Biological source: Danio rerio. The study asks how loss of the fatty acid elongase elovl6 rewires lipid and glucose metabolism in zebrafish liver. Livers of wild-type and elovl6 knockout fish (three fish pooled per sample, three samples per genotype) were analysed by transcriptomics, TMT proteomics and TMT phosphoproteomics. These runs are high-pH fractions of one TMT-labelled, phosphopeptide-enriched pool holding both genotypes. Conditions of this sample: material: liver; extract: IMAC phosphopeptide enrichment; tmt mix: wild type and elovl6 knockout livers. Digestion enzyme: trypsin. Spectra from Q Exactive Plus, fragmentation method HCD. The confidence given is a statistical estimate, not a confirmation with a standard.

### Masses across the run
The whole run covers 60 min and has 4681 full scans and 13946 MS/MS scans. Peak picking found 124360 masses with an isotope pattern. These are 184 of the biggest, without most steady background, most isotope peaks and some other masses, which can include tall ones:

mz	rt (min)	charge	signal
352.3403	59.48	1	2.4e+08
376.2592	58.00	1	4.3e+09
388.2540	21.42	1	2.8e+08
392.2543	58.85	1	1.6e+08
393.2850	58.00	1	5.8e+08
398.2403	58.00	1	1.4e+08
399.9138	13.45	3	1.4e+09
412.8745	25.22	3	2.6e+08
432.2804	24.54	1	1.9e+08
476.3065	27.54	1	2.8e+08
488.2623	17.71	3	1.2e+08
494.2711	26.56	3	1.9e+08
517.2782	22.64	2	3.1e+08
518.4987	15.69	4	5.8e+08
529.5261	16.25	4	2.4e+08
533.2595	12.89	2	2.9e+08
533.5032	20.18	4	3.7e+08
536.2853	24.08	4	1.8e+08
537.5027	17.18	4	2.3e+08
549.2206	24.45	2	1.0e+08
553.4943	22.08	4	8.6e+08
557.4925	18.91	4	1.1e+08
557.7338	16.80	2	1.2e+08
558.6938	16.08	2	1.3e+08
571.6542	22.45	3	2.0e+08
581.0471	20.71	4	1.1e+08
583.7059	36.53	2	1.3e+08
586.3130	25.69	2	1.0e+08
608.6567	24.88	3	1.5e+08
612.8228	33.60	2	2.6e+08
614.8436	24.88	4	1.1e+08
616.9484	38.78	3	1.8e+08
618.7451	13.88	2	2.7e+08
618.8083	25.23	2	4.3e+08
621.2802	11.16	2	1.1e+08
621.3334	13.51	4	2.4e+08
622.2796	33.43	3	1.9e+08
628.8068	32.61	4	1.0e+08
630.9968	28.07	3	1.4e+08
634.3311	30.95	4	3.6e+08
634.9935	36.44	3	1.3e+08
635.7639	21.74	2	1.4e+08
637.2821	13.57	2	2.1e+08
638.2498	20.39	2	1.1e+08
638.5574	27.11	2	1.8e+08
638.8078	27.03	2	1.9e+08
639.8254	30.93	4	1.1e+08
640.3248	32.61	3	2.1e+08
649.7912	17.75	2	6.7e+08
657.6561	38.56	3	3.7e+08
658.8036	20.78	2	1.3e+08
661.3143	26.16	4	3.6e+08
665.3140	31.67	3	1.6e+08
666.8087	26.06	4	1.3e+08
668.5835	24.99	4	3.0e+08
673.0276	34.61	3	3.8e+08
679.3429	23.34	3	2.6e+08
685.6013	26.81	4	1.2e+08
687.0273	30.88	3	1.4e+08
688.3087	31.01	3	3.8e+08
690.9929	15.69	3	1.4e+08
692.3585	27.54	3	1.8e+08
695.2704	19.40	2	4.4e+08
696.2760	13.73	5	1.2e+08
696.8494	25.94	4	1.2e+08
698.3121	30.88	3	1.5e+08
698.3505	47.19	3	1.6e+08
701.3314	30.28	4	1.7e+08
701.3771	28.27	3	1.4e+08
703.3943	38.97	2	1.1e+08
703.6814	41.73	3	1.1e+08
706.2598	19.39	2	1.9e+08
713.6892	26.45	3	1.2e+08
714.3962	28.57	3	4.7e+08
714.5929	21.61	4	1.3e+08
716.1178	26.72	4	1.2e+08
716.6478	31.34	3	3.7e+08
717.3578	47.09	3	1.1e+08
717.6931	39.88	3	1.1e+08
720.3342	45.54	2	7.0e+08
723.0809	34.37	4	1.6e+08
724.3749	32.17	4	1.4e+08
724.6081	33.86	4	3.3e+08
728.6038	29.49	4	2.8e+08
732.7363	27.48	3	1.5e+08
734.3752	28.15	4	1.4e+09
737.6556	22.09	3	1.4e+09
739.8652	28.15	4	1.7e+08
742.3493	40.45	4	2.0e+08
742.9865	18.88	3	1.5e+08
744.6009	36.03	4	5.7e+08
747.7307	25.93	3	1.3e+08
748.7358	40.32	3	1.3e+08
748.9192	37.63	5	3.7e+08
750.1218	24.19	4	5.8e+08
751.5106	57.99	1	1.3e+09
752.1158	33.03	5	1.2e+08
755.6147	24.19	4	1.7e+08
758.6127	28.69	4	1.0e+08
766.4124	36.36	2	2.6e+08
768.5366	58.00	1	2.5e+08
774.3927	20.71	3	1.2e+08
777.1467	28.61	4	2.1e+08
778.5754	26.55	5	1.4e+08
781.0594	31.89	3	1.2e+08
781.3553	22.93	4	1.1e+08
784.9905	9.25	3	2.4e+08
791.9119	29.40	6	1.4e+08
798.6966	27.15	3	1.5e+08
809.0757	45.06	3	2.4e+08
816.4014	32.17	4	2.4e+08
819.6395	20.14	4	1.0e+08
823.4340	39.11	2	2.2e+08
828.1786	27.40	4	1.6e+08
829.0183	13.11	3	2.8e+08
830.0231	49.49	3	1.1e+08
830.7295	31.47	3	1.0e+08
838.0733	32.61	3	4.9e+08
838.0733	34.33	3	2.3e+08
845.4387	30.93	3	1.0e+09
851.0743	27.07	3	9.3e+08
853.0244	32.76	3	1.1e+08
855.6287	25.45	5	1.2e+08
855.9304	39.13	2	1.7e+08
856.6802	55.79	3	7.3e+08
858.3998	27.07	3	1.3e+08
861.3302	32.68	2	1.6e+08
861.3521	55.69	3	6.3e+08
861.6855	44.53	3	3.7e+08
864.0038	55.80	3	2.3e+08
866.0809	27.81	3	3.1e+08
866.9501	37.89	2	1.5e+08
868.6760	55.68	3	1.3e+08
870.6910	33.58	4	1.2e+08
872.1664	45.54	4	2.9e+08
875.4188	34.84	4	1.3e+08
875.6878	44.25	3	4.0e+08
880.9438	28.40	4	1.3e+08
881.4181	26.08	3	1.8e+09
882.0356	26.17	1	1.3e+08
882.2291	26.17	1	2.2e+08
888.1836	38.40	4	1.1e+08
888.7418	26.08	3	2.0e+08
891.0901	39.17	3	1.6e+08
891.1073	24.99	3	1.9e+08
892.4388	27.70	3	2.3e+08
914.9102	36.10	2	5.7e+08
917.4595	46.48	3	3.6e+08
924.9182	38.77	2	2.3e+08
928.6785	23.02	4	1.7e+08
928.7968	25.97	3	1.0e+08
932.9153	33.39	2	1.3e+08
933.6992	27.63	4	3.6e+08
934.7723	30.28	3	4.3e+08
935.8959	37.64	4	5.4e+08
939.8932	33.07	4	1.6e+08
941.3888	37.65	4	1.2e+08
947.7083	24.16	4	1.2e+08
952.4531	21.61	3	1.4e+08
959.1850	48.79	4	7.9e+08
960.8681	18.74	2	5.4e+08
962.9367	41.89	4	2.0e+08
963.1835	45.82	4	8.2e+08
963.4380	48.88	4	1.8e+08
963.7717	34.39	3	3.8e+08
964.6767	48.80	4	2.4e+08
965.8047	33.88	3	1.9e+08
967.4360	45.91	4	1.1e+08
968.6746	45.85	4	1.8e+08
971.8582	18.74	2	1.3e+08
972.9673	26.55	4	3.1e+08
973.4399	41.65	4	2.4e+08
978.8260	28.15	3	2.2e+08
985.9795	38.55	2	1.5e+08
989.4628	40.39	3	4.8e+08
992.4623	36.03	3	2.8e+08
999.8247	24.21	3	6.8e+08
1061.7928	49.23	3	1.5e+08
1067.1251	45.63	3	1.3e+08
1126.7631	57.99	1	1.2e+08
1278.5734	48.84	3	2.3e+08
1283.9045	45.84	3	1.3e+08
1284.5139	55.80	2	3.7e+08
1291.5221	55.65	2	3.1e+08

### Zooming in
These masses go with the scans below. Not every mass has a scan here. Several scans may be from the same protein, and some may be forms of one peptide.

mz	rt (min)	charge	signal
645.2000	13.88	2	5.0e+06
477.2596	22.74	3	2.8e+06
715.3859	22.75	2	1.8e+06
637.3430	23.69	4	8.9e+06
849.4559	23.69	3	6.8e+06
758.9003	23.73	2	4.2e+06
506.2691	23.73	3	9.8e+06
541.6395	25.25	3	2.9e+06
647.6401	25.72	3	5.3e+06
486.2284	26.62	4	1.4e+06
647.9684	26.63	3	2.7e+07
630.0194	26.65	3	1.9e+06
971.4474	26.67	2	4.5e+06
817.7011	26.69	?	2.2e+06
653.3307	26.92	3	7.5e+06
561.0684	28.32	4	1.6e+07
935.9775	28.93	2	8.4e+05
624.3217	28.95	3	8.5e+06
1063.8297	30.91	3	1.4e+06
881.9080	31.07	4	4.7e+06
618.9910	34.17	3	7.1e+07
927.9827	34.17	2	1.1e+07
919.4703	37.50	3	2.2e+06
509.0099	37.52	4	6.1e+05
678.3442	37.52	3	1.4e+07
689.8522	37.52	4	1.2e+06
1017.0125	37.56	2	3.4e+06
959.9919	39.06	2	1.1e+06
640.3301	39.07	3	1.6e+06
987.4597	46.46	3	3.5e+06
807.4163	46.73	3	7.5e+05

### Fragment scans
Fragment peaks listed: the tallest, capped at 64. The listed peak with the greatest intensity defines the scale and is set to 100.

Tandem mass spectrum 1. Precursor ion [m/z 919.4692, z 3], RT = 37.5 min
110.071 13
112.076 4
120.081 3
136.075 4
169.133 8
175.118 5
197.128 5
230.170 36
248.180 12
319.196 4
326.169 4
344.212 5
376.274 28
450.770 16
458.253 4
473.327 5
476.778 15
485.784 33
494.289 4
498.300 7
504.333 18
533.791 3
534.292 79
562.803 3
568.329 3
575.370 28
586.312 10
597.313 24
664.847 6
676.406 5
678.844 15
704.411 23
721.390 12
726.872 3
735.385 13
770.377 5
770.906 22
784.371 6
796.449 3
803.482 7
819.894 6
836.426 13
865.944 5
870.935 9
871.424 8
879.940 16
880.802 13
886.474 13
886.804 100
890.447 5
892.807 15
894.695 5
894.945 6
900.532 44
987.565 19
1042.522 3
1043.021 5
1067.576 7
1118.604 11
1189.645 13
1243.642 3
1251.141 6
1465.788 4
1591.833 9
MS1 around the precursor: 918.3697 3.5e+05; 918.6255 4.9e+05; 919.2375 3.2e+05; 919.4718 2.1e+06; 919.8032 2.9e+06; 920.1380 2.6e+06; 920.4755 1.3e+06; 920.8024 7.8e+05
Identified fragments:
| m/z | ion |
|---|---|
| 376.274 | y1 |
| 504.333 | y2 |
| 575.370 | y3 |
| 704.411 | y4 |
| 803.482 | y5 |
| 900.532 | y6 |
| 450.770 | y6++ |
| 987.565 | y7 |
| 494.289 | y7++ |
| 1118.604 | y8 |
| 1189.645 | y9 |
| 1465.788 | y11 |
| 344.212 | b1 |
| 458.253 | b2 |
| 586.312 | b3 |
| 796.449 | b5 |
| 476.778 | b6++ |
| 1067.576 | b7 |
| 534.292 | b7++ |
| 562.803 | b8++ |
| 784.371 | b11++ |
| 819.894 | b12++ |
| 1591.833 | y13-H3PO4 |
| 597.313 | b9-H3PO4++ |
| 678.844 | b10-H3PO4++ |
| 735.385 | b11-H3PO4++ |
| 770.906 | b12-H3PO4++ |
| 836.426 | b13-H3PO4++ |
| 879.940 | b14-H3PO4++ |
| 1042.522 | b17-H3PO4++ |
| 886.804 | precursor-H3PO4+++ |
| 169.133 | internal PV-CO |
| 197.128 | internal PV |
| 326.169 | internal PVE |
| 136.075 | Imm-Y |
| 230.170 | whole tag |
| 1043.021 | b17-H3PO4++ M+1 |
Rank 1: (tmt)-NNQPLRN(deam)GS(ph)YIAMSPVEAQK(tmt)
How sure: probable
Protein: Lysosome membrane protein 2a (scarb2a, Q8JGR8)

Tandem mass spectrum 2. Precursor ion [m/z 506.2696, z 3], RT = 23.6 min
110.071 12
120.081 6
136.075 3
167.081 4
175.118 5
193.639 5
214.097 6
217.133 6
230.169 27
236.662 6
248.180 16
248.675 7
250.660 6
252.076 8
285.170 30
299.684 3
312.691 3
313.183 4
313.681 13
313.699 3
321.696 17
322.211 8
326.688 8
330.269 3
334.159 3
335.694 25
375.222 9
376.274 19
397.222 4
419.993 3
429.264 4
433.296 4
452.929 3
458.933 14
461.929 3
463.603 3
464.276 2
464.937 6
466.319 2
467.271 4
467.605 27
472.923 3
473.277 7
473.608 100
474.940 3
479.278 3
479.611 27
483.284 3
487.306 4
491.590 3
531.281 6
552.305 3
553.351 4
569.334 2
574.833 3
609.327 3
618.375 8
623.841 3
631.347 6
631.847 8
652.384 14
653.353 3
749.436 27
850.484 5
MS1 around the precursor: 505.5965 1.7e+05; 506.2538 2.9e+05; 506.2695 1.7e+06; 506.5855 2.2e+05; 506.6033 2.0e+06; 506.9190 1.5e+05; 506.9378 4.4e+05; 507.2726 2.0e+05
Identified fragments:
| m/z | ion |
|---|---|
| 376.274 | y1 |
| 652.384 | y3 |
| 749.436 | y4 |
| 375.222 | y4++ |
| 850.484 | y5 |
| 193.639 | b1++ |
| 250.660 | b2++ |
| 334.159 | b3++ |
| 487.306 | y2-H2O |
| 483.284 | b2-NH3 |
| 569.334 | b3-H3PO4 |
| 285.170 | b3-H3PO4++ |
| 335.694 | b4-H3PO4++ |
| 473.608 | precursor-H3PO4+++ |
| 120.081 | Imm-F |
| 230.169 | whole tag |
Rank 1: (tmt)-RNS(ph)TPFEK(tmt)
How sure: confident
Protein: MAP7 domain-containing protein 1b isoform X1 (map7d1b, A0A8M2BL29)

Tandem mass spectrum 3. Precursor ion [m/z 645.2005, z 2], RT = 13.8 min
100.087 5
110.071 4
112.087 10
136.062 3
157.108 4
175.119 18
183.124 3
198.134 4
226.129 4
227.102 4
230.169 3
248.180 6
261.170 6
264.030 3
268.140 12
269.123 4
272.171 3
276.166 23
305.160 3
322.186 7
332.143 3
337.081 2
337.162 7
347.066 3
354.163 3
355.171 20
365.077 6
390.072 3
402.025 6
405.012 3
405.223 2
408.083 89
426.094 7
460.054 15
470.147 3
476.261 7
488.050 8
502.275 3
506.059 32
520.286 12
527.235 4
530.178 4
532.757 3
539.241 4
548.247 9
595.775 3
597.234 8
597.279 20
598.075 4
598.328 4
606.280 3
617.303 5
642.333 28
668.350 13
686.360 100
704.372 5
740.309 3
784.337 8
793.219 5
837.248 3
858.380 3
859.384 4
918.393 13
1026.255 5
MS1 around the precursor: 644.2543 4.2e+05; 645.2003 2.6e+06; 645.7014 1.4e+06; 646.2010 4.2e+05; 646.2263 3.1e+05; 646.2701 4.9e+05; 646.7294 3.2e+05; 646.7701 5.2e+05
Identified fragments: nothing assigned
Rank 1: unidentified

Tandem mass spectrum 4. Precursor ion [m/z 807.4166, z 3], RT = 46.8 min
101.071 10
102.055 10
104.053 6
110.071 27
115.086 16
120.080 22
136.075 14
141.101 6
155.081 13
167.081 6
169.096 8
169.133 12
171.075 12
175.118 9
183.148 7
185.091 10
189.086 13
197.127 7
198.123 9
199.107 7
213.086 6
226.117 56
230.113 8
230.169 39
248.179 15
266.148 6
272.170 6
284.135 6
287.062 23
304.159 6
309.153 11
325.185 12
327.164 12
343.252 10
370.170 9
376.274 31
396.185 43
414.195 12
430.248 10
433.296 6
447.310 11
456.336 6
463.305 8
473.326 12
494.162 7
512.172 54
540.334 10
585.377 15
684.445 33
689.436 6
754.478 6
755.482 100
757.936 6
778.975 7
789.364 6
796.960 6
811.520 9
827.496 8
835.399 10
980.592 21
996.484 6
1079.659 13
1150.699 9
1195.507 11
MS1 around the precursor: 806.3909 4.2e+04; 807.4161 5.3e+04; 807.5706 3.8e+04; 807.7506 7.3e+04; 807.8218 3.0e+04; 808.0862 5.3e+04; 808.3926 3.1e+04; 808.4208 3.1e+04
Identified fragments:
| m/z | ion |
|---|---|
| 287.062 | y2 |
| 512.172 | y5 |
| 343.252 | b1 |
| 456.336 | b2 |
| 585.377 | b3 |
| 684.445 | b4 |
| 755.482 | b5 |
| 980.592 | b7 |
| 1079.659 | b8 |
| 1150.699 | b9 |
| 189.086 | y2-H3PO4 |
| 414.195 | y5-H3PO4 |
| 494.162 | y5-H2O |
| 226.117 | internal PGA |
| 325.185 | internal PQV |
| 327.164 | internal TPGA |
| 101.071 | Imm-Q |
| 102.055 | Imm-E |
| 230.169 | whole tag |
Rank 1: (tmt)-IIEVAPQVATQNVNTTPGAT(ph)S
How sure: probable
Not ruled out: (tmt)-IIEVAPQVATQNVNTTPGATS(ph), unlikely
Localization is not certain.
Protein: Selenide, water dikinase 1 (sephs1, Q7ZW38)

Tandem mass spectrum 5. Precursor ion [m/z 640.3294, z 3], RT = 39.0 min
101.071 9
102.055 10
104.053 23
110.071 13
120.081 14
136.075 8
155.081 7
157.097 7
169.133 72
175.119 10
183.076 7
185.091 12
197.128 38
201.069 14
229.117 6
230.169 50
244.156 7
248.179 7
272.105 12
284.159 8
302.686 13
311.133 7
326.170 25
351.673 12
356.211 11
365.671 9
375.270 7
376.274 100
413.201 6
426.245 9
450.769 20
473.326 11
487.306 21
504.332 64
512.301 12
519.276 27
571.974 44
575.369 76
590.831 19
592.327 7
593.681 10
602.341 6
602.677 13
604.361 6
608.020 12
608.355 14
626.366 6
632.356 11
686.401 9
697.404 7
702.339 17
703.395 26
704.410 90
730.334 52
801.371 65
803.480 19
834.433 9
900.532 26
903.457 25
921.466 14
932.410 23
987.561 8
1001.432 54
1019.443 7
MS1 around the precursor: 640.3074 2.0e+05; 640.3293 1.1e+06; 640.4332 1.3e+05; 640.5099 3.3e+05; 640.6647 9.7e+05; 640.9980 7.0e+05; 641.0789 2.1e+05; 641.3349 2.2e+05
Against scan 1, the neutral mass is about 837.42 Da lighter. Recurring here: that scan's y1, y2, y3, y4, y5, y6, y6++ and y7.
Identified fragments:
| m/z | ion |
|---|---|
| 376.274 | y1 |
| 504.332 | y2 |
| 575.369 | y3 |
| 704.410 | y4 |
| 803.480 | y5 |
| 900.532 | y6 |
| 450.769 | y6++ |
| 987.561 | y7 |
| 730.334 | b4 |
| 801.371 | b5 |
| 932.410 | b6 |
| 1019.443 | b7 |
| 487.306 | y2-NH3 |
| 244.156 | y2-NH3++ |
| 686.401 | y4-H2O |
| 356.211 | b2-H3PO4 |
| 519.276 | b3-H3PO4 |
| 632.356 | b4-H3PO4 |
| 703.395 | b5-H3PO4 |
| 834.433 | b6-H3PO4 |
| 921.466 | b7-H3PO4 |
| 1001.432 | b7-H2O |
| 702.339 | a4 |
| 157.097 | internal SP-CO |
| 169.133 | internal PV-CO |
| 185.091 | internal SP |
| 197.128 | internal PV |
| 229.117 | internal VE |
| 284.159 | internal SPV |
| 326.170 | internal PVE |
| 413.201 | internal SPVE |
| 101.071 | Imm-Q |
| 102.055 | Imm-E |
| 104.053 | Imm-M |
| 136.075 | Imm-Y |
| 230.169 | whole tag |
Rank 1: (tmt)-GS(ph)YIAMSPVEAQK(tmt)
How sure: confident
Protein: Lysosome membrane protein 2a (scarb2a, Q8JGR8)

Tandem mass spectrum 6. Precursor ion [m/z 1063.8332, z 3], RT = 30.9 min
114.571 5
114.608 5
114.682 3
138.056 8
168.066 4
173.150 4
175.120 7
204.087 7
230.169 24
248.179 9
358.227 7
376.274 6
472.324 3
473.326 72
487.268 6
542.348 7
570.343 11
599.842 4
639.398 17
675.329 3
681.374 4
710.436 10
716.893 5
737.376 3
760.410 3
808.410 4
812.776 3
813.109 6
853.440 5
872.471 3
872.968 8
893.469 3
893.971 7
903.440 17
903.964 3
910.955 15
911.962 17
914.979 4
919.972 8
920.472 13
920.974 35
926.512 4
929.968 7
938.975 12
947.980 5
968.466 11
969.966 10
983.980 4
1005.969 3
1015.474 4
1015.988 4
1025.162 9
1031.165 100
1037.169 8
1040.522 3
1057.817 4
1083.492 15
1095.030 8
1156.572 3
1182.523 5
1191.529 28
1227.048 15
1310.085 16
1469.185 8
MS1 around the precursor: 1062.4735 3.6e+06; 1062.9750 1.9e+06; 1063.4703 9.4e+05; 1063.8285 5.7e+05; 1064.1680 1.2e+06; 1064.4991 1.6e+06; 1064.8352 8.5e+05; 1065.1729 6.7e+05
Identified fragments:
| m/z | ion |
|---|---|
| 376.274 | y1 |
| 473.326 | y2 |
| 737.376 | y4 |
| 808.410 | y5 |
| 358.227 | b1 |
| 487.268 | b2 |
| 675.329 | b4 |
| 903.440 | b6 |
| 681.374 | b8++ |
| 716.893 | b9++ |
| 760.410 | b10++ |
| 853.440 | b12++ |
| 910.955 | b13++ |
| 968.466 | b14++ |
| 1083.492 | b16++ |
| 1191.529 | b18++ |
| 1227.048 | b19++ |
| 542.348 | y3-H3PO4 |
| 639.398 | y4-H3PO4 |
| 710.436 | y5-H3PO4 |
| 926.512 | y7-H3PO4 |
| 1156.572 | y9-H3PO4 |
| 1095.030 | y17-H3PO4++ |
| 1182.523 | b18-H2O++ |
| 1310.085 | b21-H3PO4++ |
| 1031.165 | precursor-H3PO4+++ |
| 1057.817 | precursor-H2O+++ |
| 230.169 | whole tag |
Rank 1: (tmt)-QEGMLDK(tmt)TASGEDDDDTDAPS(ph)PK(tmt)
How sure: confident
Protein: Chromosomal protein D1 (si:ch211-288g17.3, A3KPI6)

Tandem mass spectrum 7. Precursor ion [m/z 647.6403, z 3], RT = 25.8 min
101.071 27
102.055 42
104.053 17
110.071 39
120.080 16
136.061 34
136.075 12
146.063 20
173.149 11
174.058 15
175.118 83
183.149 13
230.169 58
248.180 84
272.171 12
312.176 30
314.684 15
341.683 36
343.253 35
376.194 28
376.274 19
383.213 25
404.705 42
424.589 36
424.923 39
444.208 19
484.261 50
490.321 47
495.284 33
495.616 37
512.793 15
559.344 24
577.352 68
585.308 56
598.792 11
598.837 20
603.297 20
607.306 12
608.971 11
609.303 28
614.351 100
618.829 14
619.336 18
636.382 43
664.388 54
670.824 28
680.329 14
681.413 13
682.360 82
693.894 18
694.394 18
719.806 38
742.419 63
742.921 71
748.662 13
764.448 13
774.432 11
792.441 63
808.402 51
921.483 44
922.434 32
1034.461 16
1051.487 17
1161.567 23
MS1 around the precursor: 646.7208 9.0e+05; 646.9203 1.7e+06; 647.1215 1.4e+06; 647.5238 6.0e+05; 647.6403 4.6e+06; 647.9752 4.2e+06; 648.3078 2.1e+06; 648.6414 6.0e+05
Identified fragments:
| m/z | ion |
|---|---|
| 175.118 | y1 |
| 312.176 | y2 |
| 383.213 | y3 |
| 484.261 | y4 |
| 585.308 | y5 |
| 682.360 | y6 |
| 341.683 | y6++ |
| 343.253 | b1 |
| 490.321 | b2 |
| 577.352 | b3 |
| 664.388 | b4 |
| 792.441 | b5 |
| 921.483 | b6 |
| 376.194 | y7-H3PO4++ |
| 808.402 | y8-H3PO4 |
| 404.705 | y8-H3PO4++ |
| 1051.487 | y10-H3PO4 |
| 559.344 | b3-H2O |
| 774.432 | b5-H2O |
| 1161.567 | b9-H3PO4 |
| 764.448 | a5 |
| 101.071 | Imm-Q |
| 102.055 | Imm-E |
| 110.071 | Imm-H |
| 120.080 | Imm-F |
| 230.169 | whole tag |
Rank 1: (tmt)-LFSSQENGS(ph)PTTAHR
How sure: confident
Protein: Anion exchange protein (slc4a4b, F1QD14)

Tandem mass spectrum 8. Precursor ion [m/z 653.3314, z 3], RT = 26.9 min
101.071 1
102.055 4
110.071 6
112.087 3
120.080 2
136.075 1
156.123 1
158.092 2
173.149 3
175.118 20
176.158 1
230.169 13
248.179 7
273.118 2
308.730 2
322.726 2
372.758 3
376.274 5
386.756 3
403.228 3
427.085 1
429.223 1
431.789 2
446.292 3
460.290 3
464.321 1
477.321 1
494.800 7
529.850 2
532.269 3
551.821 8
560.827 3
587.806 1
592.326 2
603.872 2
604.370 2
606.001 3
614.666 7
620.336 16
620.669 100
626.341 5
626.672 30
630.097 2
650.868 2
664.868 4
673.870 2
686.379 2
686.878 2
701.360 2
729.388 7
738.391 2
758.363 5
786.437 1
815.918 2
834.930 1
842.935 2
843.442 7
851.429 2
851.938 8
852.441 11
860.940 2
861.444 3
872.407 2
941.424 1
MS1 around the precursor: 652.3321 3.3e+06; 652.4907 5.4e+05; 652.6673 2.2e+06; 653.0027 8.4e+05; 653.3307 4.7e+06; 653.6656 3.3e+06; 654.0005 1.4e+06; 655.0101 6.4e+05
Identified fragments:
| m/z | ion |
|---|---|
| 175.118 | y1 |
| 403.228 | y3 |
| 532.269 | y4 |
| 758.363 | y6 |
| 872.407 | y7 |
| 322.726 | b2++ |
| 386.756 | b3++ |
| 460.290 | b4++ |
| 158.092 | y1-NH3 |
| 273.118 | y2-NH3 |
| 941.424 | y8-H3PO4 |
| 494.800 | b5-H3PO4++ |
| 551.821 | b6-H3PO4++ |
| 664.868 | b8-H3PO4++ |
| 729.388 | b9-H3PO4++ |
| 843.442 | b11-H3PO4++ |
| 620.669 | precursor-H3PO4+++ |
| 101.071 | Imm-Q |
| 102.055 | Imm-E |
| 112.087 | Imm-R-NH3 |
| 120.080 | Imm-F |
| 230.169 | whole tag |
Rank 1: (tmt)-GK(tmt)QFS(ph)NPEEIDR
How sure: confident
Protein: Pdgfa-associated protein 1a (pdap1a, Q7SZD2)

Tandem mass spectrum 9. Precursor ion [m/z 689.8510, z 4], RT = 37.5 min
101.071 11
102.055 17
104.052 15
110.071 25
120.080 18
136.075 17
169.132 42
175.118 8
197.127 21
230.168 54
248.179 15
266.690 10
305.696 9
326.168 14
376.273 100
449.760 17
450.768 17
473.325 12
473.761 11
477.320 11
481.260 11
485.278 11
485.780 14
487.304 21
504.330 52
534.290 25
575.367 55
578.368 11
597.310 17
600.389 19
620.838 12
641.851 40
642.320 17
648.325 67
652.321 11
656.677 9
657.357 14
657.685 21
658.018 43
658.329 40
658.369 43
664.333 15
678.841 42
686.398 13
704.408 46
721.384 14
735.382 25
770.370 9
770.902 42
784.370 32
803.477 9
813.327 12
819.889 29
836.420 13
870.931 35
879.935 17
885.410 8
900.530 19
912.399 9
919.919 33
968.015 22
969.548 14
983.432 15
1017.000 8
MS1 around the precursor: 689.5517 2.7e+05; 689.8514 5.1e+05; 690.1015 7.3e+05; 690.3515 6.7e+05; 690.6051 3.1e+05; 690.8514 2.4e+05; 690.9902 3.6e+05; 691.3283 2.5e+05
Same neutral mass as scan 1, at another charge and at about the same time. Recurring here: scan 1's b12++, y1, y2, y3, y4, y5, y6 and y6++.
Identified fragments:
| m/z | ion |
|---|---|
| 376.273 | y1 |
| 504.330 | y2 |
| 575.367 | y3 |
| 704.408 | y4 |
| 803.477 | y5 |
| 900.530 | y6 |
| 450.768 | y6++ |
| 534.290 | b7++ |
| 784.370 | b11++ |
| 819.889 | b12++ |
| 885.410 | b13++ |
| 487.304 | y2-NH3 |
| 686.398 | y4-H2O |
| 969.548 | y7-H2O |
| 485.278 | y7-H2O++ |
| 597.310 | b9-H3PO4++ |
| 678.841 | b10-H3PO4++ |
| 735.382 | b11-H3PO4++ |
| 770.902 | b12-H3PO4++ |
| 836.420 | b13-H3PO4++ |
| 879.935 | b14-H3PO4++ |
| 919.919 | b14-H2O++ |
| 169.132 | internal PV-CO |
| 197.127 | internal PV |
| 326.168 | internal PVE |
| 101.071 | Imm-Q |
| 102.055 | Imm-E |
| 104.052 | Imm-M |
| 136.075 | Imm-Y |
| 230.168 | whole tag |
Rank 1: (tmt)-NNQPLRN(deam)GS(ph)YIAMSPVEAQK(tmt)
How sure: likely
Not ruled out: (tmt)-N(deam)NQPLRNGS(ph)YIAMSPVEAQK(tmt), unlikely; (tmt)-NN(deam)QPLRNGS(ph)YIAMSPVEAQK(tmt), unlikely
Protein: Lysosome membrane protein 2a (scarb2a, Q8JGR8)

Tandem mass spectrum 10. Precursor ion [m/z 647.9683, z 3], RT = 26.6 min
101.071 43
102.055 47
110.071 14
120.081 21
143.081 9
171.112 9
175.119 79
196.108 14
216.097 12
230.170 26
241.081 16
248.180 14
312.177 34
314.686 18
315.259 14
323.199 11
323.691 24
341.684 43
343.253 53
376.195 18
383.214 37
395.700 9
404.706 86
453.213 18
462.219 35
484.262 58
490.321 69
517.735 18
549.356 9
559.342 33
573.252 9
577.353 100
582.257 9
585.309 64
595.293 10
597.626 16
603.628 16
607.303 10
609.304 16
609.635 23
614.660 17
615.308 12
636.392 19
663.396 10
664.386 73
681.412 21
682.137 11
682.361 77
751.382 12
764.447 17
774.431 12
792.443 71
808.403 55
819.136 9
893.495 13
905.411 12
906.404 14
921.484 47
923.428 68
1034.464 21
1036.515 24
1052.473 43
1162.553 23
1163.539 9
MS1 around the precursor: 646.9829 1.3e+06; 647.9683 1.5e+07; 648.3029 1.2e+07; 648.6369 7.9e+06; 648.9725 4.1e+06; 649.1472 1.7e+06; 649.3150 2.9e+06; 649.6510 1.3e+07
Compared with scan 7, the neutral mass is about 0.98 Da heavier. Recurring here: that scan's b6, y1, y2, y3, y4, y5, y6 and y6++.
Identified fragments:
| m/z | ion |
|---|---|
| 175.119 | y1 |
| 312.177 | y2 |
| 383.214 | y3 |
| 484.262 | y4 |
| 585.309 | y5 |
| 682.361 | y6 |
| 341.684 | y6++ |
| 343.253 | b1 |
| 490.321 | b2 |
| 577.353 | b3 |
| 664.386 | b4 |
| 792.443 | b5 |
| 921.484 | b6 |
| 1036.515 | b7 |
| 751.382 | y7-H3PO4 |
| 376.195 | y7-H3PO4++ |
| 808.403 | y8-H3PO4 |
| 404.706 | y8-H3PO4++ |
| 923.428 | y9-H3PO4 |
| 462.219 | y9-H3PO4++ |
| 1052.473 | y10-H3PO4 |
| 559.342 | b3-H2O |
| 774.431 | b5-H2O |
| 1162.553 | b9-H3PO4 |
| 315.259 | a1 |
| 549.356 | a3 |
| 636.392 | a4 |
| 764.447 | a5 |
| 893.495 | a6 |
| 615.308 | precursor-H3PO4+++ |
| 216.097 | internal SQ |
| 101.071 | Imm-Q |
| 102.055 | Imm-E |
| 110.071 | Imm-H |
| 120.081 | Imm-F |
| 230.170 | whole tag |
Rank 1: (tmt)-LFSSQEN(deam)GS(ph)PTTAHR
How sure: probable
Protein: Anion exchange protein (slc4a4b, F1QD14)

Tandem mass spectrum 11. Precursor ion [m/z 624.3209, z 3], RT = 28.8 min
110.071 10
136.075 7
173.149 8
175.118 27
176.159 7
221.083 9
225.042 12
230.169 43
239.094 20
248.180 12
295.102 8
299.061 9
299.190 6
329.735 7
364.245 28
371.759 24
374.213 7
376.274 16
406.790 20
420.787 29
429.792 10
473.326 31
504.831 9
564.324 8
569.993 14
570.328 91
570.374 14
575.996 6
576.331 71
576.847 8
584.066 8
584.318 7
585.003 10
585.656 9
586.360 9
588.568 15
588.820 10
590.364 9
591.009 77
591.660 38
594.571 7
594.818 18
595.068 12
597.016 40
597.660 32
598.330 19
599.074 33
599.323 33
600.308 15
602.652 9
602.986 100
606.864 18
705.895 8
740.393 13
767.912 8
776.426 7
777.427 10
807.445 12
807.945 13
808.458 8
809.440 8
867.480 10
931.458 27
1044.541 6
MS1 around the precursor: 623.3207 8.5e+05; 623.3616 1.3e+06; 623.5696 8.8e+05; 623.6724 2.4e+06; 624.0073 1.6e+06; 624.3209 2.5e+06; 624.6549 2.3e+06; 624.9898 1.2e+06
Identified fragments:
| m/z | ion |
|---|---|
| 376.274 | y1 |
| 473.326 | y2 |
| 371.759 | y4++ |
| 606.864 | y8++ |
| 591.660 | precursor-H3PO4+++ |
| 602.986 | precursor-CH4SO+++ |
| 230.169 | whole tag |
Rank 1: (tmt)-S(ph)M(ox)DNLNELRPK(tmt)
How sure: probable
Protein: RING-type E3 ubiquitin transferase (trim25, Q7ZVQ7)

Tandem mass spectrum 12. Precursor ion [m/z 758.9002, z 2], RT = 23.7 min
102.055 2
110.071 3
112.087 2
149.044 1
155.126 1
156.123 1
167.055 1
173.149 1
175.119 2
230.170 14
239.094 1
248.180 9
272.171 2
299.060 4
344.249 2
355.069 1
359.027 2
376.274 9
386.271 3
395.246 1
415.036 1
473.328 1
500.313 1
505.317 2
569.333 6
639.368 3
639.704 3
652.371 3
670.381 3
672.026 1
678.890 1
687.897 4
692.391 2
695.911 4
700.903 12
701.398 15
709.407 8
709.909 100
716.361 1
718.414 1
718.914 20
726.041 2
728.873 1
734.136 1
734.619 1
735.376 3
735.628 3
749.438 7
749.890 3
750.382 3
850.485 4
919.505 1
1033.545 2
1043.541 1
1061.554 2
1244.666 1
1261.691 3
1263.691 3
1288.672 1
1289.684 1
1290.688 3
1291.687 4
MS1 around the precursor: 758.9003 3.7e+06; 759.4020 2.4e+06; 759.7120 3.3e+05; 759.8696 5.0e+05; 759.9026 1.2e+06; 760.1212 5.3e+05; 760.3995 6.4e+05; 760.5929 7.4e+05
The same neutral mass as scan 2, in a different charge state and at about the same time. Recurring here: that scan's y1, y4 and y5.
Identified fragments:
| m/z | ion |
|---|---|
| 376.274 | y1 |
| 505.317 | y2 |
| 749.438 | y4 |
| 850.485 | y5 |
| 386.271 | b1 |
| 500.313 | b2 |
| 919.505 | y6-H3PO4 |
| 1033.545 | y7-H3PO4 |
| 569.333 | b3-H3PO4 |
| 670.381 | b4-H3PO4 |
| 1043.541 | b7-H3PO4 |
| 709.909 | precursor-H3PO4++ |
| 749.890 | precursor-H2O++ |
| 750.382 | precursor-NH3++ |
| 102.055 | Imm-E |
| 112.087 | Imm-R-NH3 |
| 230.170 | whole tag |
Rank 1: (tmt)-RNS(ph)TPFEK(tmt)
How sure: probable
Protein: MAP7 domain-containing protein 1b isoform X1 (map7d1b, A0A8M2BL29)

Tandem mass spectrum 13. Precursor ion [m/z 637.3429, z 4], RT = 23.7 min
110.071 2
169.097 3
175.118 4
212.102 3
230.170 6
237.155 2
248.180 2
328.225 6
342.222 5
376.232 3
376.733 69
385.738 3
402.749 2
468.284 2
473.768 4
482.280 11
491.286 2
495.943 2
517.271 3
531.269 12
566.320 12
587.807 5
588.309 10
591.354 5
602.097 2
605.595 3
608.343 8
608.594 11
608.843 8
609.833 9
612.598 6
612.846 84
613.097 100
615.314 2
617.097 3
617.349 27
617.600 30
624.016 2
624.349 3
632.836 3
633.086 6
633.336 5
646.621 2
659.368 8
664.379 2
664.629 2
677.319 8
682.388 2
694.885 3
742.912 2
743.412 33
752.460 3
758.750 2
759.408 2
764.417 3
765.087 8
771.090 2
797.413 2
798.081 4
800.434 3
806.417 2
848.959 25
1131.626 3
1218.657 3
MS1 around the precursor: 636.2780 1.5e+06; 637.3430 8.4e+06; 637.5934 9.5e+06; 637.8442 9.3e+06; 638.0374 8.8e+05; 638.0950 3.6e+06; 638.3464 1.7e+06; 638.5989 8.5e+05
Identified fragments:
| m/z | ion |
|---|---|
| 175.118 | y1 |
| 677.319 | y7 |
| 1131.626 | y9 |
| 566.320 | y9++ |
| 1218.657 | y10 |
| 609.833 | y10++ |
| 659.368 | y11++ |
| 694.885 | y12++ |
| 743.412 | y13++ |
| 495.943 | y13+++ |
| 800.434 | y14++ |
| 848.959 | y15++ |
| 237.155 | b2++ |
| 342.222 | b4++ |
| 531.269 | b7++ |
| 615.314 | b9++ |
| 624.016 | b13+++ |
| 752.460 | b5-H3PO4 |
| 376.733 | b5-H3PO4++ |
| 482.280 | b7-H3PO4++ |
| 612.846 | precursor-H3PO4++++ |
| 632.836 | precursor-H2O++++ |
| 633.086 | precursor-NH3++++ |
| 169.097 | internal PA |
| 212.102 | internal PN |
| 230.170 | whole tag |
| 613.097 | precursor-H3PO4++++ M+1 |
| 624.349 | b13+++ M+1 |
| 633.336 | precursor-NH3++++ M+1 |
Rank 1: (tmt)-SRPLS(ph)PNPAVSPK(tmt)PSSSSGR
How sure: confident
Protein: MAP7 domain-containing protein 1b isoform X1 (map7d1b, A0A8M2BL29)

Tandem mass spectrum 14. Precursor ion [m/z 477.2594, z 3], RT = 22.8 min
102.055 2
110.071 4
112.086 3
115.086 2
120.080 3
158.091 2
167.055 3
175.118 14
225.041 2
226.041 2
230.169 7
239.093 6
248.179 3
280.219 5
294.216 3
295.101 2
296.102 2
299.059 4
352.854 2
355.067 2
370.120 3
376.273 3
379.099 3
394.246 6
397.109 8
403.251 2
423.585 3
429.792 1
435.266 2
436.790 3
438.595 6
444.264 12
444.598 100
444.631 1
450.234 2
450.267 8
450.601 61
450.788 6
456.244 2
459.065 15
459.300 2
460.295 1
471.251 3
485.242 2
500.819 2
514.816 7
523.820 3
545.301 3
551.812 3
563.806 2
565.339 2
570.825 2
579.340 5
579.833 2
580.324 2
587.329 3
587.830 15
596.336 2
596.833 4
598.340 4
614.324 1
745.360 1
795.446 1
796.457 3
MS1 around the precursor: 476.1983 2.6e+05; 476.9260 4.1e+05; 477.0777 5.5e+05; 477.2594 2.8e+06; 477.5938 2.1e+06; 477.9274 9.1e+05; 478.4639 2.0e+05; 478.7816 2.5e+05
Identified fragments:
| m/z | ion |
|---|---|
| 175.118 | y1 |
| 545.301 | y4 |
| 294.216 | b1++ |
| 563.806 | b5++ |
| 158.091 | y1-NH3 |
| 614.324 | y5-H3PO4 |
| 745.360 | y6-H3PO4 |
| 394.246 | b3-H3PO4++ |
| 450.788 | b4-H3PO4++ |
| 514.816 | b5-H3PO4++ |
| 579.340 | b6-H3PO4++ |
| 444.598 | precursor-H3PO4+++ |
| 471.251 | precursor-H2O+++ |
| 102.055 | Imm-E |
| 112.086 | Imm-R-NH3 |
| 230.169 | whole tag |
Rank 1: (tmt)-K(tmt)MS(ph)LQER
How sure: probable
Protein: Calcium/calmodulin-dependent protein kinase kinase 1 isoform X1 (camkk1a, A0AC58JIZ0)

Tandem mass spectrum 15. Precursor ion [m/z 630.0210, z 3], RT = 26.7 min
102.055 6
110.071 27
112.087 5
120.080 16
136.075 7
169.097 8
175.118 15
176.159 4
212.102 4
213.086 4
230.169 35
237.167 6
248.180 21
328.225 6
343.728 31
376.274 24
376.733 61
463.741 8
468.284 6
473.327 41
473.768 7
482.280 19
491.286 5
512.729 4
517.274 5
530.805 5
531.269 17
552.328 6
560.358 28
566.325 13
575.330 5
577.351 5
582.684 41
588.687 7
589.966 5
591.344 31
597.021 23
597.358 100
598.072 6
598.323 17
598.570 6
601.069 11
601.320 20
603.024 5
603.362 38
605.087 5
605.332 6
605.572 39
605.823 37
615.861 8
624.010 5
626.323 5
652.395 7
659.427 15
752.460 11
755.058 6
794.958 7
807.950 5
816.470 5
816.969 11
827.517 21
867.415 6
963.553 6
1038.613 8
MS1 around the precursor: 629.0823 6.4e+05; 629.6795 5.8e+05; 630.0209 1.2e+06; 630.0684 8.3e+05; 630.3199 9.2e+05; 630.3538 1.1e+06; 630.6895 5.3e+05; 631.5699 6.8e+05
Relative to scan 13, this peptide measures about 658.30 Da lighter. Shared peaks include that scan's b7++. Shifted by that mass, divided by the ion's charge: that scan's y9 to 473.327 (y2 here), y9++ to 237.167 (y2++ here), y10 to 560.358 (y3 here).
Identified fragments:
| m/z | ion |
|---|---|
| 376.274 | y1 |
| 473.327 | y2 |
| 237.167 | y2++ |
| 560.358 | y3 |
| 659.427 | y4 |
| 827.517 | y6 |
| 1038.613 | y8 |
| 531.269 | b7++ |
| 752.460 | b5-H3PO4 |
| 376.733 | b5-H3PO4++ |
| 963.553 | b7-H3PO4 |
| 482.280 | b7-H3PO4++ |
| 530.805 | b8-H3PO4++ |
| 566.325 | b9-H3PO4++ |
| 615.861 | b10-H3PO4++ |
| 597.358 | precursor-H3PO4+++ |
| 624.010 | precursor-H2O+++ |
| 112.087 | Imm-R-NH3 |
| 230.169 | whole tag |
Rank 1: (tmt)-SRPLS(ph)PNPAVSPK(tmt)
How sure: probable
Protein: MAP7 domain-containing protein 1b isoform X1 (map7d1b, A0A8M2BL29)

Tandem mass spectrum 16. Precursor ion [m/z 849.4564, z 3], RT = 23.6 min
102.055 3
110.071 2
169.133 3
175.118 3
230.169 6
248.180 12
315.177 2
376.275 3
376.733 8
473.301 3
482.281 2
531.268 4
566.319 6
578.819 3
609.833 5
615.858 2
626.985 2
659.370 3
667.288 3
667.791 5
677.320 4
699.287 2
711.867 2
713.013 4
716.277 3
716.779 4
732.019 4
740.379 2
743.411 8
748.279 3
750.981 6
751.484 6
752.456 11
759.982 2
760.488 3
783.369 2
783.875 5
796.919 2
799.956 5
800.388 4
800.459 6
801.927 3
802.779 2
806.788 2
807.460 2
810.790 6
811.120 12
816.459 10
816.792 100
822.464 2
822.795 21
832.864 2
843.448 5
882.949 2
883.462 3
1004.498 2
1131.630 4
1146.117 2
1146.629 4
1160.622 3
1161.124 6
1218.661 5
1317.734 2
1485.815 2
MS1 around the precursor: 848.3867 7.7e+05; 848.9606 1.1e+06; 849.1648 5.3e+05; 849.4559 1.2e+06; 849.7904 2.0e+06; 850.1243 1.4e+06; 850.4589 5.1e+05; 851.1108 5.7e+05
The same neutral mass as scan 13, in a different charge state and at about the same time. Recurring here: scan 13's y1, y7, y9, y9++, y10, y10++, y11++ and y13++.
Identified fragments:
| m/z | ion |
|---|---|
| 175.118 | y1 |
| 677.320 | y7 |
| 1131.630 | y9 |
| 566.319 | y9++ |
| 1218.661 | y10 |
| 609.833 | y10++ |
| 1317.734 | y11 |
| 659.370 | y11++ |
| 1485.815 | y13 |
| 743.411 | y13++ |
| 473.301 | b2 |
| 531.268 | b7++ |
| 883.462 | y16-H3PO4++ |
| 752.456 | b5-H3PO4 |
| 376.733 | b5-H3PO4++ |
| 482.281 | b7-H3PO4++ |
| 615.858 | b10-H3PO4++ |
| 816.792 | precursor-H3PO4+++ |
| 843.448 | precursor-H2O+++ |
| 230.169 | whole tag |
Rank 1: (tmt)-SRPLS(ph)PNPAVSPK(tmt)PSSSSGR
How sure: probable
Protein: MAP7 domain-containing protein 1b isoform X1 (map7d1b, A0A8M2BL29)

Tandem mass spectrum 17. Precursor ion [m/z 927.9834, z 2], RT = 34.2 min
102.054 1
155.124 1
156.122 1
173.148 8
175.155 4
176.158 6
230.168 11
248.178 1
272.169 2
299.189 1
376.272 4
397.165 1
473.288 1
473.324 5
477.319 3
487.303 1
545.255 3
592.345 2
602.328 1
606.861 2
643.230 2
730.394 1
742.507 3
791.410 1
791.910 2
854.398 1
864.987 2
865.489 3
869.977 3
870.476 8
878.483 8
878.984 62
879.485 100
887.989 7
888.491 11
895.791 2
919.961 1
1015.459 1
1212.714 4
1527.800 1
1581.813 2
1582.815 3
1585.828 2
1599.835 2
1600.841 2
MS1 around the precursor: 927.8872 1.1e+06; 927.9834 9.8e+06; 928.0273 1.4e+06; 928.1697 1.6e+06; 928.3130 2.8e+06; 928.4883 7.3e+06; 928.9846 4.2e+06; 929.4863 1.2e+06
Relative to scan 11, this peptide measures about 15.99 Da lighter. Recurring here: scan 11's y1, y2 and y8++.
Identified fragments:
| m/z | ion |
|---|---|
| 376.272 | y1 |
| 473.324 | y2 |
| 742.507 | y4 |
| 1212.714 | y8 |
| 606.861 | y8++ |
| 397.165 | b1 |
| 643.230 | b3 |
| 545.255 | b3-H3PO4 |
| 1015.459 | b7-H3PO4 |
| 878.984 | precursor-H3PO4++ |
| 102.054 | Imm-E |
| 230.168 | whole tag |
| 879.485 | precursor-H3PO4++ M+1 |
Rank 1: (tmt)-S(ph)MDNLNELRPK(tmt)
How sure: confident
Protein: RING-type E3 ubiquitin transferase (trim25, Q7ZVQ7)

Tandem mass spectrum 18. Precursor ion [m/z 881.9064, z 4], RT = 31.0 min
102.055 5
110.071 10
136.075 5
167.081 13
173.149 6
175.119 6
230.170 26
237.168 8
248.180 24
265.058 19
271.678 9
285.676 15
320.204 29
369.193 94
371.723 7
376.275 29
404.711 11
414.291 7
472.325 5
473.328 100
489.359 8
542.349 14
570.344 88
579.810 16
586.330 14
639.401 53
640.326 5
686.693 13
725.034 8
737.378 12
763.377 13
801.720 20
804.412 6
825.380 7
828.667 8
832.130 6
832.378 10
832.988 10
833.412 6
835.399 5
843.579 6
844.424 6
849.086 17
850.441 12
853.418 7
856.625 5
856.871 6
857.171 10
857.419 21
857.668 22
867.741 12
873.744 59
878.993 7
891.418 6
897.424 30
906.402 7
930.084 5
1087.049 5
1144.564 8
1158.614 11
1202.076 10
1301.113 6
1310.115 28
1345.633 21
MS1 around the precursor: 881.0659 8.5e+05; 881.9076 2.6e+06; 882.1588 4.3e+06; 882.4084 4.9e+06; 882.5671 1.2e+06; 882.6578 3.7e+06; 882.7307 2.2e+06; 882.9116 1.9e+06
Compared with scan 6, this peptide measures about 335.12 Da heavier. Recurring here: scan 6's y1, y2 and y4.
Identified fragments:
| m/z | ion |
|---|---|
| 376.275 | y1 |
| 473.328 | y2 |
| 237.168 | y2++ |
| 640.326 | y3 |
| 737.378 | y4 |
| 369.193 | y4++ |
| 404.711 | y5++ |
| 371.723 | b4++ |
| 1158.614 | b8 |
| 579.810 | b8++ |
| 906.402 | b20+++ |
| 930.084 | b21+++ |
| 542.349 | y3-H3PO4 |
| 271.678 | y3-H3PO4++ |
| 639.401 | y4-H3PO4 |
| 320.204 | y4-H3PO4++ |
| 878.993 | b12-H3PO4++ |
| 1087.049 | b16-H3PO4++ |
| 1144.564 | b17-H3PO4++ |
| 1202.076 | b18-H3PO4++ |
| 1310.115 | b20-H3PO4++ |
| 1345.633 | b21-H3PO4++ |
| 857.419 | precursor-H3PO4++++ |
| 265.058 | internal PS(ph) |
| 102.055 | Imm-E |
| 230.170 | whole tag |
| 857.668 | precursor-H3PO4++++ M+1 |
Rank 1: (tmt)-VRQEGMLDK(tmt)TAS(ph)GEDDDDTDAPS(ph)PK(tmt)
How sure: likely
Not ruled out: (tmt)-VRQEGMLDK(tmt)T(ph)ASGEDDDDTDAPS(ph)PK(tmt), unlikely
Localization is not certain.
Protein: Chromosomal protein D1 (si:ch211-288g17.3, A3KPI6)

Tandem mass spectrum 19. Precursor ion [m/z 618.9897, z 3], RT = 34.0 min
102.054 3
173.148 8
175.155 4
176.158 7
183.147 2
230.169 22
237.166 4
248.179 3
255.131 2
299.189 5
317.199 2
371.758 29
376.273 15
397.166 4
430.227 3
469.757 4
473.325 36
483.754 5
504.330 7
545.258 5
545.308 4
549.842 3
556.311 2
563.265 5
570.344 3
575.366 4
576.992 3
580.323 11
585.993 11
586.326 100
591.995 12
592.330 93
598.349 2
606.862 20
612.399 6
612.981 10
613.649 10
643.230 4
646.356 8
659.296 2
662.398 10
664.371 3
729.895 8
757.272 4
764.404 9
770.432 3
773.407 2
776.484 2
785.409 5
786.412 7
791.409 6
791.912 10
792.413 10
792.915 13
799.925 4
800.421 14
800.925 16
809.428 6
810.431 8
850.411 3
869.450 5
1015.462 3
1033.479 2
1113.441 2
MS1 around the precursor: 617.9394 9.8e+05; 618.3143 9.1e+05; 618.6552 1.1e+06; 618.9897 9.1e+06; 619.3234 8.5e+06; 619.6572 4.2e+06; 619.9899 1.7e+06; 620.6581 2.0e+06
Same neutral mass as scan 17, at another charge and at about the same time. Recurring here: that scan's b1, b3, y1, y2 and y8++.
Identified fragments:
| m/z | ion |
|---|---|
| 376.273 | y1 |
| 473.325 | y2 |
| 237.166 | y2++ |
| 371.758 | y4++ |
| 549.842 | y7++ |
| 606.862 | y8++ |
| 664.371 | y9++ |
| 729.895 | y10++ |
| 397.166 | b1 |
| 643.230 | b3 |
| 757.272 | b4 |
| 1113.441 | b7 |
| 612.399 | y3-NH3 |
| 598.349 | y8-NH3++ |
| 430.227 | b2-H3PO4 |
| 545.258 | b3-H3PO4 |
| 659.296 | b4-H3PO4 |
| 1015.462 | b7-H3PO4 |
| 586.326 | precursor-H3PO4+++ |
| 612.981 | precursor-H2O+++ |
| 102.054 | Imm-E |
| 230.169 | whole tag |
Rank 1: (tmt)-S(ph)MDNLNELRPK(tmt)
How sure: confident
Protein: RING-type E3 ubiquitin transferase (trim25, Q7ZVQ7)

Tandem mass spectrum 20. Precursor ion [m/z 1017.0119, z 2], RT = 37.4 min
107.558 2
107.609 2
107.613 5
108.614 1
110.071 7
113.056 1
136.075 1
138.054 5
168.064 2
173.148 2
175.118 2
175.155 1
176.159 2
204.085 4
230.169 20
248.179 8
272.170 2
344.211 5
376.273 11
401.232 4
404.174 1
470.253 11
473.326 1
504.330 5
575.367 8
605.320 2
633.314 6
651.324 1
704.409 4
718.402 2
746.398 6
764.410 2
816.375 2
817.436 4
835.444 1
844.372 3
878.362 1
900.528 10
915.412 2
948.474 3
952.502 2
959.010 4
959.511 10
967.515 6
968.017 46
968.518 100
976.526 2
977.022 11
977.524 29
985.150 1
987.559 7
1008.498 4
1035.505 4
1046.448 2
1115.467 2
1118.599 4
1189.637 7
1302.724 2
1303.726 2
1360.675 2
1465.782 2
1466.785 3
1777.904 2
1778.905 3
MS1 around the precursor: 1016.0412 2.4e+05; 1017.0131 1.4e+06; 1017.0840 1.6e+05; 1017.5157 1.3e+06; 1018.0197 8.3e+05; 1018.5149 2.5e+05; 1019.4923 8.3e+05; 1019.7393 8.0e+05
Relative to scan 5, this peptide measures about 114.04 Da heavier. The peaks in common include that scan's y1, y2, y3, y4, y6 and y7. Moved by the same mass: that scan's b4 to 844.372 (b5 here), b5 to 915.412 (b6 here), b6 to 1046.448 (b7 here).
Identified fragments:
| m/z | ion |
|---|---|
| 376.273 | y1 |
| 504.330 | y2 |
| 575.367 | y3 |
| 704.409 | y4 |
| 900.528 | y6 |
| 987.559 | y7 |
| 1118.599 | y8 |
| 1189.637 | y9 |
| 1302.724 | y10 |
| 1465.782 | y11 |
| 344.211 | b1 |
| 401.232 | b2 |
| 844.372 | b5 |
| 915.412 | b6 |
| 1046.448 | b7 |
| 470.253 | b3-H3PO4 |
| 633.314 | b4-H3PO4 |
| 746.398 | b5-H3PO4 |
| 817.436 | b6-H3PO4 |
| 948.474 | b7-H3PO4 |
| 1035.505 | b8-H3PO4 |
| 1115.467 | b8-H2O |
| 1360.675 | b11-H3PO4 |
| 816.375 | a5 |
| 968.017 | precursor-H3PO4++ |
| 1008.498 | precursor-NH3++ |
| 136.075 | Imm-Y |
| 230.169 | whole tag |
| 968.518 | precursor-H3PO4++ M+1 |
| 1303.726 | y10 M+1 |
| 1466.785 | y11 M+1 |
Rank 1: (tmt)-NGS(ph)YIAMSPVEAQK(tmt)
How sure: confident
Protein: Lysosome membrane protein 2a (scarb2a, Q8JGR8)

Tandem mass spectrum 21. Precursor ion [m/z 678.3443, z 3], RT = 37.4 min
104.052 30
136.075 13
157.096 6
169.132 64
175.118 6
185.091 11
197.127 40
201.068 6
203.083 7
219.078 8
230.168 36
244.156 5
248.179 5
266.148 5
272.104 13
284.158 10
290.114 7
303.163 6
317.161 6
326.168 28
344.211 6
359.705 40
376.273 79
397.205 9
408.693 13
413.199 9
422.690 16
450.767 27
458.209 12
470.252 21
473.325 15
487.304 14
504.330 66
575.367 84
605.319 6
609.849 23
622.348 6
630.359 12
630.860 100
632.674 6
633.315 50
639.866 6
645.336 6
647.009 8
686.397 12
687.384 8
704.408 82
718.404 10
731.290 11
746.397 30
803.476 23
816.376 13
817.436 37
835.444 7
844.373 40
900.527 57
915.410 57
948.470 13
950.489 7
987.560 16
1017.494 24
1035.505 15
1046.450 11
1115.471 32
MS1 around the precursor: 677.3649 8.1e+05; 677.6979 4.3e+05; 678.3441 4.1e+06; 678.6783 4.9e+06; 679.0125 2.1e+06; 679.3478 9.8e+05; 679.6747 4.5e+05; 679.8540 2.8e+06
The same neutral mass as scan 20, at another charge and at about the same time. Recurring here: scan 20's b6, b7, y1, y2, y3, y4, y6 and y7.
Identified fragments:
| m/z | ion |
|---|---|
| 376.273 | y1 |
| 504.330 | y2 |
| 575.367 | y3 |
| 704.408 | y4 |
| 803.476 | y5 |
| 900.527 | y6 |
| 450.767 | y6++ |
| 987.560 | y7 |
| 344.211 | b1 |
| 731.290 | b4 |
| 844.373 | b5 |
| 915.410 | b6 |
| 1046.450 | b7 |
| 487.304 | y2-NH3 |
| 244.156 | y2-NH3++ |
| 686.397 | y4-H2O |
| 687.384 | y4-NH3 |
| 470.252 | b3-H3PO4 |
| 633.315 | b4-H3PO4 |
| 746.397 | b5-H3PO4 |
| 817.436 | b6-H3PO4 |
| 948.470 | b7-H3PO4 |
| 1035.505 | b8-H3PO4 |
| 1115.471 | b8-H2O |
| 816.376 | a5 |
| 157.096 | internal SP-CO |
| 169.132 | internal PV-CO |
| 185.091 | internal SP |
| 197.127 | internal PV |
| 201.068 | internal MS-H2O |
| 203.083 | internal AM |
| 219.078 | internal MS |
| 266.148 | internal SPV-H2O |
| 272.104 | internal AMS-H2O |
| 284.158 | internal SPV |
| 290.114 | internal AMS |
| 326.168 | internal PVE |
| 397.205 | internal PVEA |
| 413.199 | internal SPVE |
| 104.052 | Imm-M |
| 136.075 | Imm-Y |
| 230.168 | whole tag |
Rank 1: (tmt)-NGS(ph)YIAMSPVEAQK(tmt)
How sure: confident
Protein: Lysosome membrane protein 2a (scarb2a, Q8JGR8)

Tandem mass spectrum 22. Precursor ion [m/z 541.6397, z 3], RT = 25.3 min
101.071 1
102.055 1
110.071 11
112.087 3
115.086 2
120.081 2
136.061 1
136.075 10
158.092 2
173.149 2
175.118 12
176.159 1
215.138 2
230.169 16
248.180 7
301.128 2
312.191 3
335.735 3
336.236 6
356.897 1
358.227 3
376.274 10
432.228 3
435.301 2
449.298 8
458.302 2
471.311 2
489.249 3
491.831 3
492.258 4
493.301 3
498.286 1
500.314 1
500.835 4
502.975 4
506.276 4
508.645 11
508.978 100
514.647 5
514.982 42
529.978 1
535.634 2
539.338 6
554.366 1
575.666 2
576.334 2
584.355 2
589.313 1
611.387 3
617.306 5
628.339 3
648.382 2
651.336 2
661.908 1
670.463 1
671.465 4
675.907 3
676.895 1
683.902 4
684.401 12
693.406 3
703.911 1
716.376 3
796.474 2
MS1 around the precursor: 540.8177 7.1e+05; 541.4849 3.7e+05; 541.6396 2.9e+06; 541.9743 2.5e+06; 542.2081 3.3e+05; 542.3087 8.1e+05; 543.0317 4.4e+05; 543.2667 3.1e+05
Identified fragments:
| m/z | ion |
|---|---|
| 175.118 | y1 |
| 628.339 | y5 |
| 493.301 | y6++ |
| 358.227 | b1 |
| 471.311 | b2 |
| 498.286 | b4++ |
| 158.092 | y1-NH3 |
| 584.355 | y8-H3PO4++ |
| 449.298 | b4-H3PO4++ |
| 554.366 | b6-H3PO4++ |
| 611.387 | b7-H3PO4++ |
| 675.907 | b8-H3PO4++ |
| 716.376 | b8-NH3++ |
| 508.978 | precursor-H3PO4+++ |
| 535.634 | precursor-H2O+++ |
| 101.071 | Imm-Q |
| 102.055 | Imm-E |
| 112.087 | Imm-R-NH3 |
| 230.169 | whole tag |
Rank 1: (tmt)-QLS(ph)K(tmt)PLNER
How sure: probable
Protein: a variant or close relative of Pacs1 protein (pacs1a, A5PKS9)

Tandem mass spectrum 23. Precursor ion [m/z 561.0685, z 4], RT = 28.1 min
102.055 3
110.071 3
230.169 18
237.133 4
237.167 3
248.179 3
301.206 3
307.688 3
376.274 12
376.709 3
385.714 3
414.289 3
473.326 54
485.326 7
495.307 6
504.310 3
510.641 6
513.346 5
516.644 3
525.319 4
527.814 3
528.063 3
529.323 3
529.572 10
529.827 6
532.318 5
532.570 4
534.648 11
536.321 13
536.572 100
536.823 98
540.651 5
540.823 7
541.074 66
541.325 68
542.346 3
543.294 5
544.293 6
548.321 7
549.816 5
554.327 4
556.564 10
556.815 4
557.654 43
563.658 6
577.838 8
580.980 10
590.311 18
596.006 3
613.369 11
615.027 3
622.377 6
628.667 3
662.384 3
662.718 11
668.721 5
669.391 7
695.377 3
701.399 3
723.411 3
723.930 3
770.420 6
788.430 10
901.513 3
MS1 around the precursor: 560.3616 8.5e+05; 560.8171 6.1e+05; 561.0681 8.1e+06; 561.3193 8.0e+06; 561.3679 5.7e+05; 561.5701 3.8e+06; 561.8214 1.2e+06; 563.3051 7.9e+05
Identified fragments:
| m/z | ion |
|---|---|
| 376.274 | y1 |
| 473.326 | y2 |
| 237.167 | y2++ |
| 544.293 | y7++ |
| 543.294 | y12+++ |
| 301.206 | b1 |
| 414.289 | b2 |
| 485.326 | b3 |
| 701.399 | b5 |
| 788.430 | b6 |
| 901.513 | b7 |
| 577.838 | b9++ |
| 723.411 | b12++ |
| 534.648 | b13+++ |
| 590.311 | b14+++ |
| 542.346 | y3-H3PO4 |
| 495.307 | y7-H3PO4++ |
| 770.420 | b6-H2O |
| 536.572 | precursor-H3PO4++++ |
| 556.564 | precursor-H2O++++ |
| 102.055 | Imm-E |
| 230.169 | whole tag |
| 536.823 | precursor-H3PO4++++ M+1 |
| 556.815 | precursor-H2O++++ M+1 |
Rank 1: (tmt)-ALAESSLPRPPPRS(ph)PK(tmt)
How sure: confident
Protein: Double-stranded RNA-binding protein Staufen homolog 2 (stau2, Q7ZW47)

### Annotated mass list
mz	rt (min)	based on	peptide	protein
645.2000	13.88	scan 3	not assigned	-
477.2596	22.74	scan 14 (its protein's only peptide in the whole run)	(tmt)-K(tmt)MS(ph)LQER	camkk1a (rests on one peptide)
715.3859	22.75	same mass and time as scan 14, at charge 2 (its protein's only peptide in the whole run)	(tmt)-K(tmt)MS(ph)LQER	camkk1a (rests on one peptide)
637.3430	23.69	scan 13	(tmt)-SRPLS(ph)PNPAVSPK(tmt)PSSSSGR	map7d1b
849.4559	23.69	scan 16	(tmt)-SRPLS(ph)PNPAVSPK(tmt)PSSSSGR	map7d1b
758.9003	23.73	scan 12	(tmt)-RNS(ph)TPFEK(tmt)	map7d1b
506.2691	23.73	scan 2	(tmt)-RNS(ph)TPFEK(tmt)	map7d1b
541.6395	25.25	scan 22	(tmt)-QLS(ph)K(tmt)PLNER	a variant or close relative of pacs1a
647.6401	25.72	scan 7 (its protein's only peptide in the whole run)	(tmt)-LFSSQENGS(ph)PTTAHR	slc4a4b (rests on one peptide)
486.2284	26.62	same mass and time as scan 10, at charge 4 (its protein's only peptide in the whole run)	(tmt)-LFSSQEN(deam)GS(ph)PTTAHR	slc4a4b (rests on one peptide)
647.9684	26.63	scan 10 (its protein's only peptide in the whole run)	(tmt)-LFSSQEN(deam)GS(ph)PTTAHR	slc4a4b (rests on one peptide)
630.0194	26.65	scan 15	(tmt)-SRPLS(ph)PNPAVSPK(tmt)	map7d1b
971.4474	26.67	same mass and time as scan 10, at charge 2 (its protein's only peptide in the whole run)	(tmt)-LFSSQEN(deam)GS(ph)PTTAHR	slc4a4b (rests on one peptide)
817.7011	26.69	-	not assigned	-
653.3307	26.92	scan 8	(tmt)-GK(tmt)QFS(ph)NPEEIDR	pdap1a
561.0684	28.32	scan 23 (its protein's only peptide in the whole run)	(tmt)-ALAESSLPRPPPRS(ph)PK(tmt)	stau2 (rests on one peptide)
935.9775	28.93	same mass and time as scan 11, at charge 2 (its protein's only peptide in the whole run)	(tmt)-S(ph)M(ox)DNLNELRPK(tmt)	trim25 (rests on one peptide)
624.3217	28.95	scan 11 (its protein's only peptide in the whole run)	(tmt)-S(ph)M(ox)DNLNELRPK(tmt)	trim25 (rests on one peptide)
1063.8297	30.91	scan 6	(tmt)-QEGMLDK(tmt)TASGEDDDDTDAPS(ph)PK(tmt)	si:ch211-288g17.3
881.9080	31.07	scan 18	(tmt)-VRQEGMLDK(tmt)TAS(ph)GEDDDDTDAPS(ph)PK(tmt) (site uncertain)	si:ch211-288g17.3
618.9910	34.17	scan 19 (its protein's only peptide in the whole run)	(tmt)-S(ph)MDNLNELRPK(tmt)	trim25 (rests on one peptide)
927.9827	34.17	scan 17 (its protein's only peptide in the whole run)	(tmt)-S(ph)MDNLNELRPK(tmt)	trim25 (rests on one peptide)
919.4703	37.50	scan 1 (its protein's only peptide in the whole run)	(tmt)-NNQPLRN(deam)GS(ph)YIAMSPVEAQK(tmt)	scarb2a (rests on one peptide)
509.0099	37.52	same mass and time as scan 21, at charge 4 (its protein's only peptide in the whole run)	(tmt)-NGS(ph)YIAMSPVEAQK(tmt)	scarb2a (rests on one peptide)
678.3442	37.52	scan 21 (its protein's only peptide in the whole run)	(tmt)-NGS(ph)YIAMSPVEAQK(tmt)	scarb2a (rests on one peptide)
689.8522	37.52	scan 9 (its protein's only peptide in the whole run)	(tmt)-NNQPLRN(deam)GS(ph)YIAMSPVEAQK(tmt) (uncertain)	scarb2a (rests on one peptide)
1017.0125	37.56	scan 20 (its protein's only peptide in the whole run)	(tmt)-NGS(ph)YIAMSPVEAQK(tmt)	scarb2a (rests on one peptide)
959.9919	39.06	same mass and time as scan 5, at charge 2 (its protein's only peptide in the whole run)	(tmt)-GS(ph)YIAMSPVEAQK(tmt)	scarb2a (rests on one peptide)
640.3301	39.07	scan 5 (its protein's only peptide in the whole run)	(tmt)-GS(ph)YIAMSPVEAQK(tmt)	scarb2a (rests on one peptide)
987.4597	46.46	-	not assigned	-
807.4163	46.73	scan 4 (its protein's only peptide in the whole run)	(tmt)-IIEVAPQVATQNVNTTPGAT(ph)S (site uncertain)	sephs1 (rests on one peptide)

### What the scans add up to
- Scans 1, 5, 9, 20 and 21: 3 peptides of Lysosome membrane protein 2a (scarb2a, Q8JGR8). These scans cover residues 511-530 of its 531 residues.
- Scans 2, 12, 13, 15 and 16: 3 peptides of MAP7 domain-containing protein 1b isoform X1 (map7d1b, A0A8M2BL29). These scans cover residues 328-335 and 393-412 of its 770 residues.
- Scans 6 and 18: 2 peptides of Chromosomal protein D1 (si:ch211-288g17.3, A3KPI6). These scans cover residues 292-316 of its 378 residues.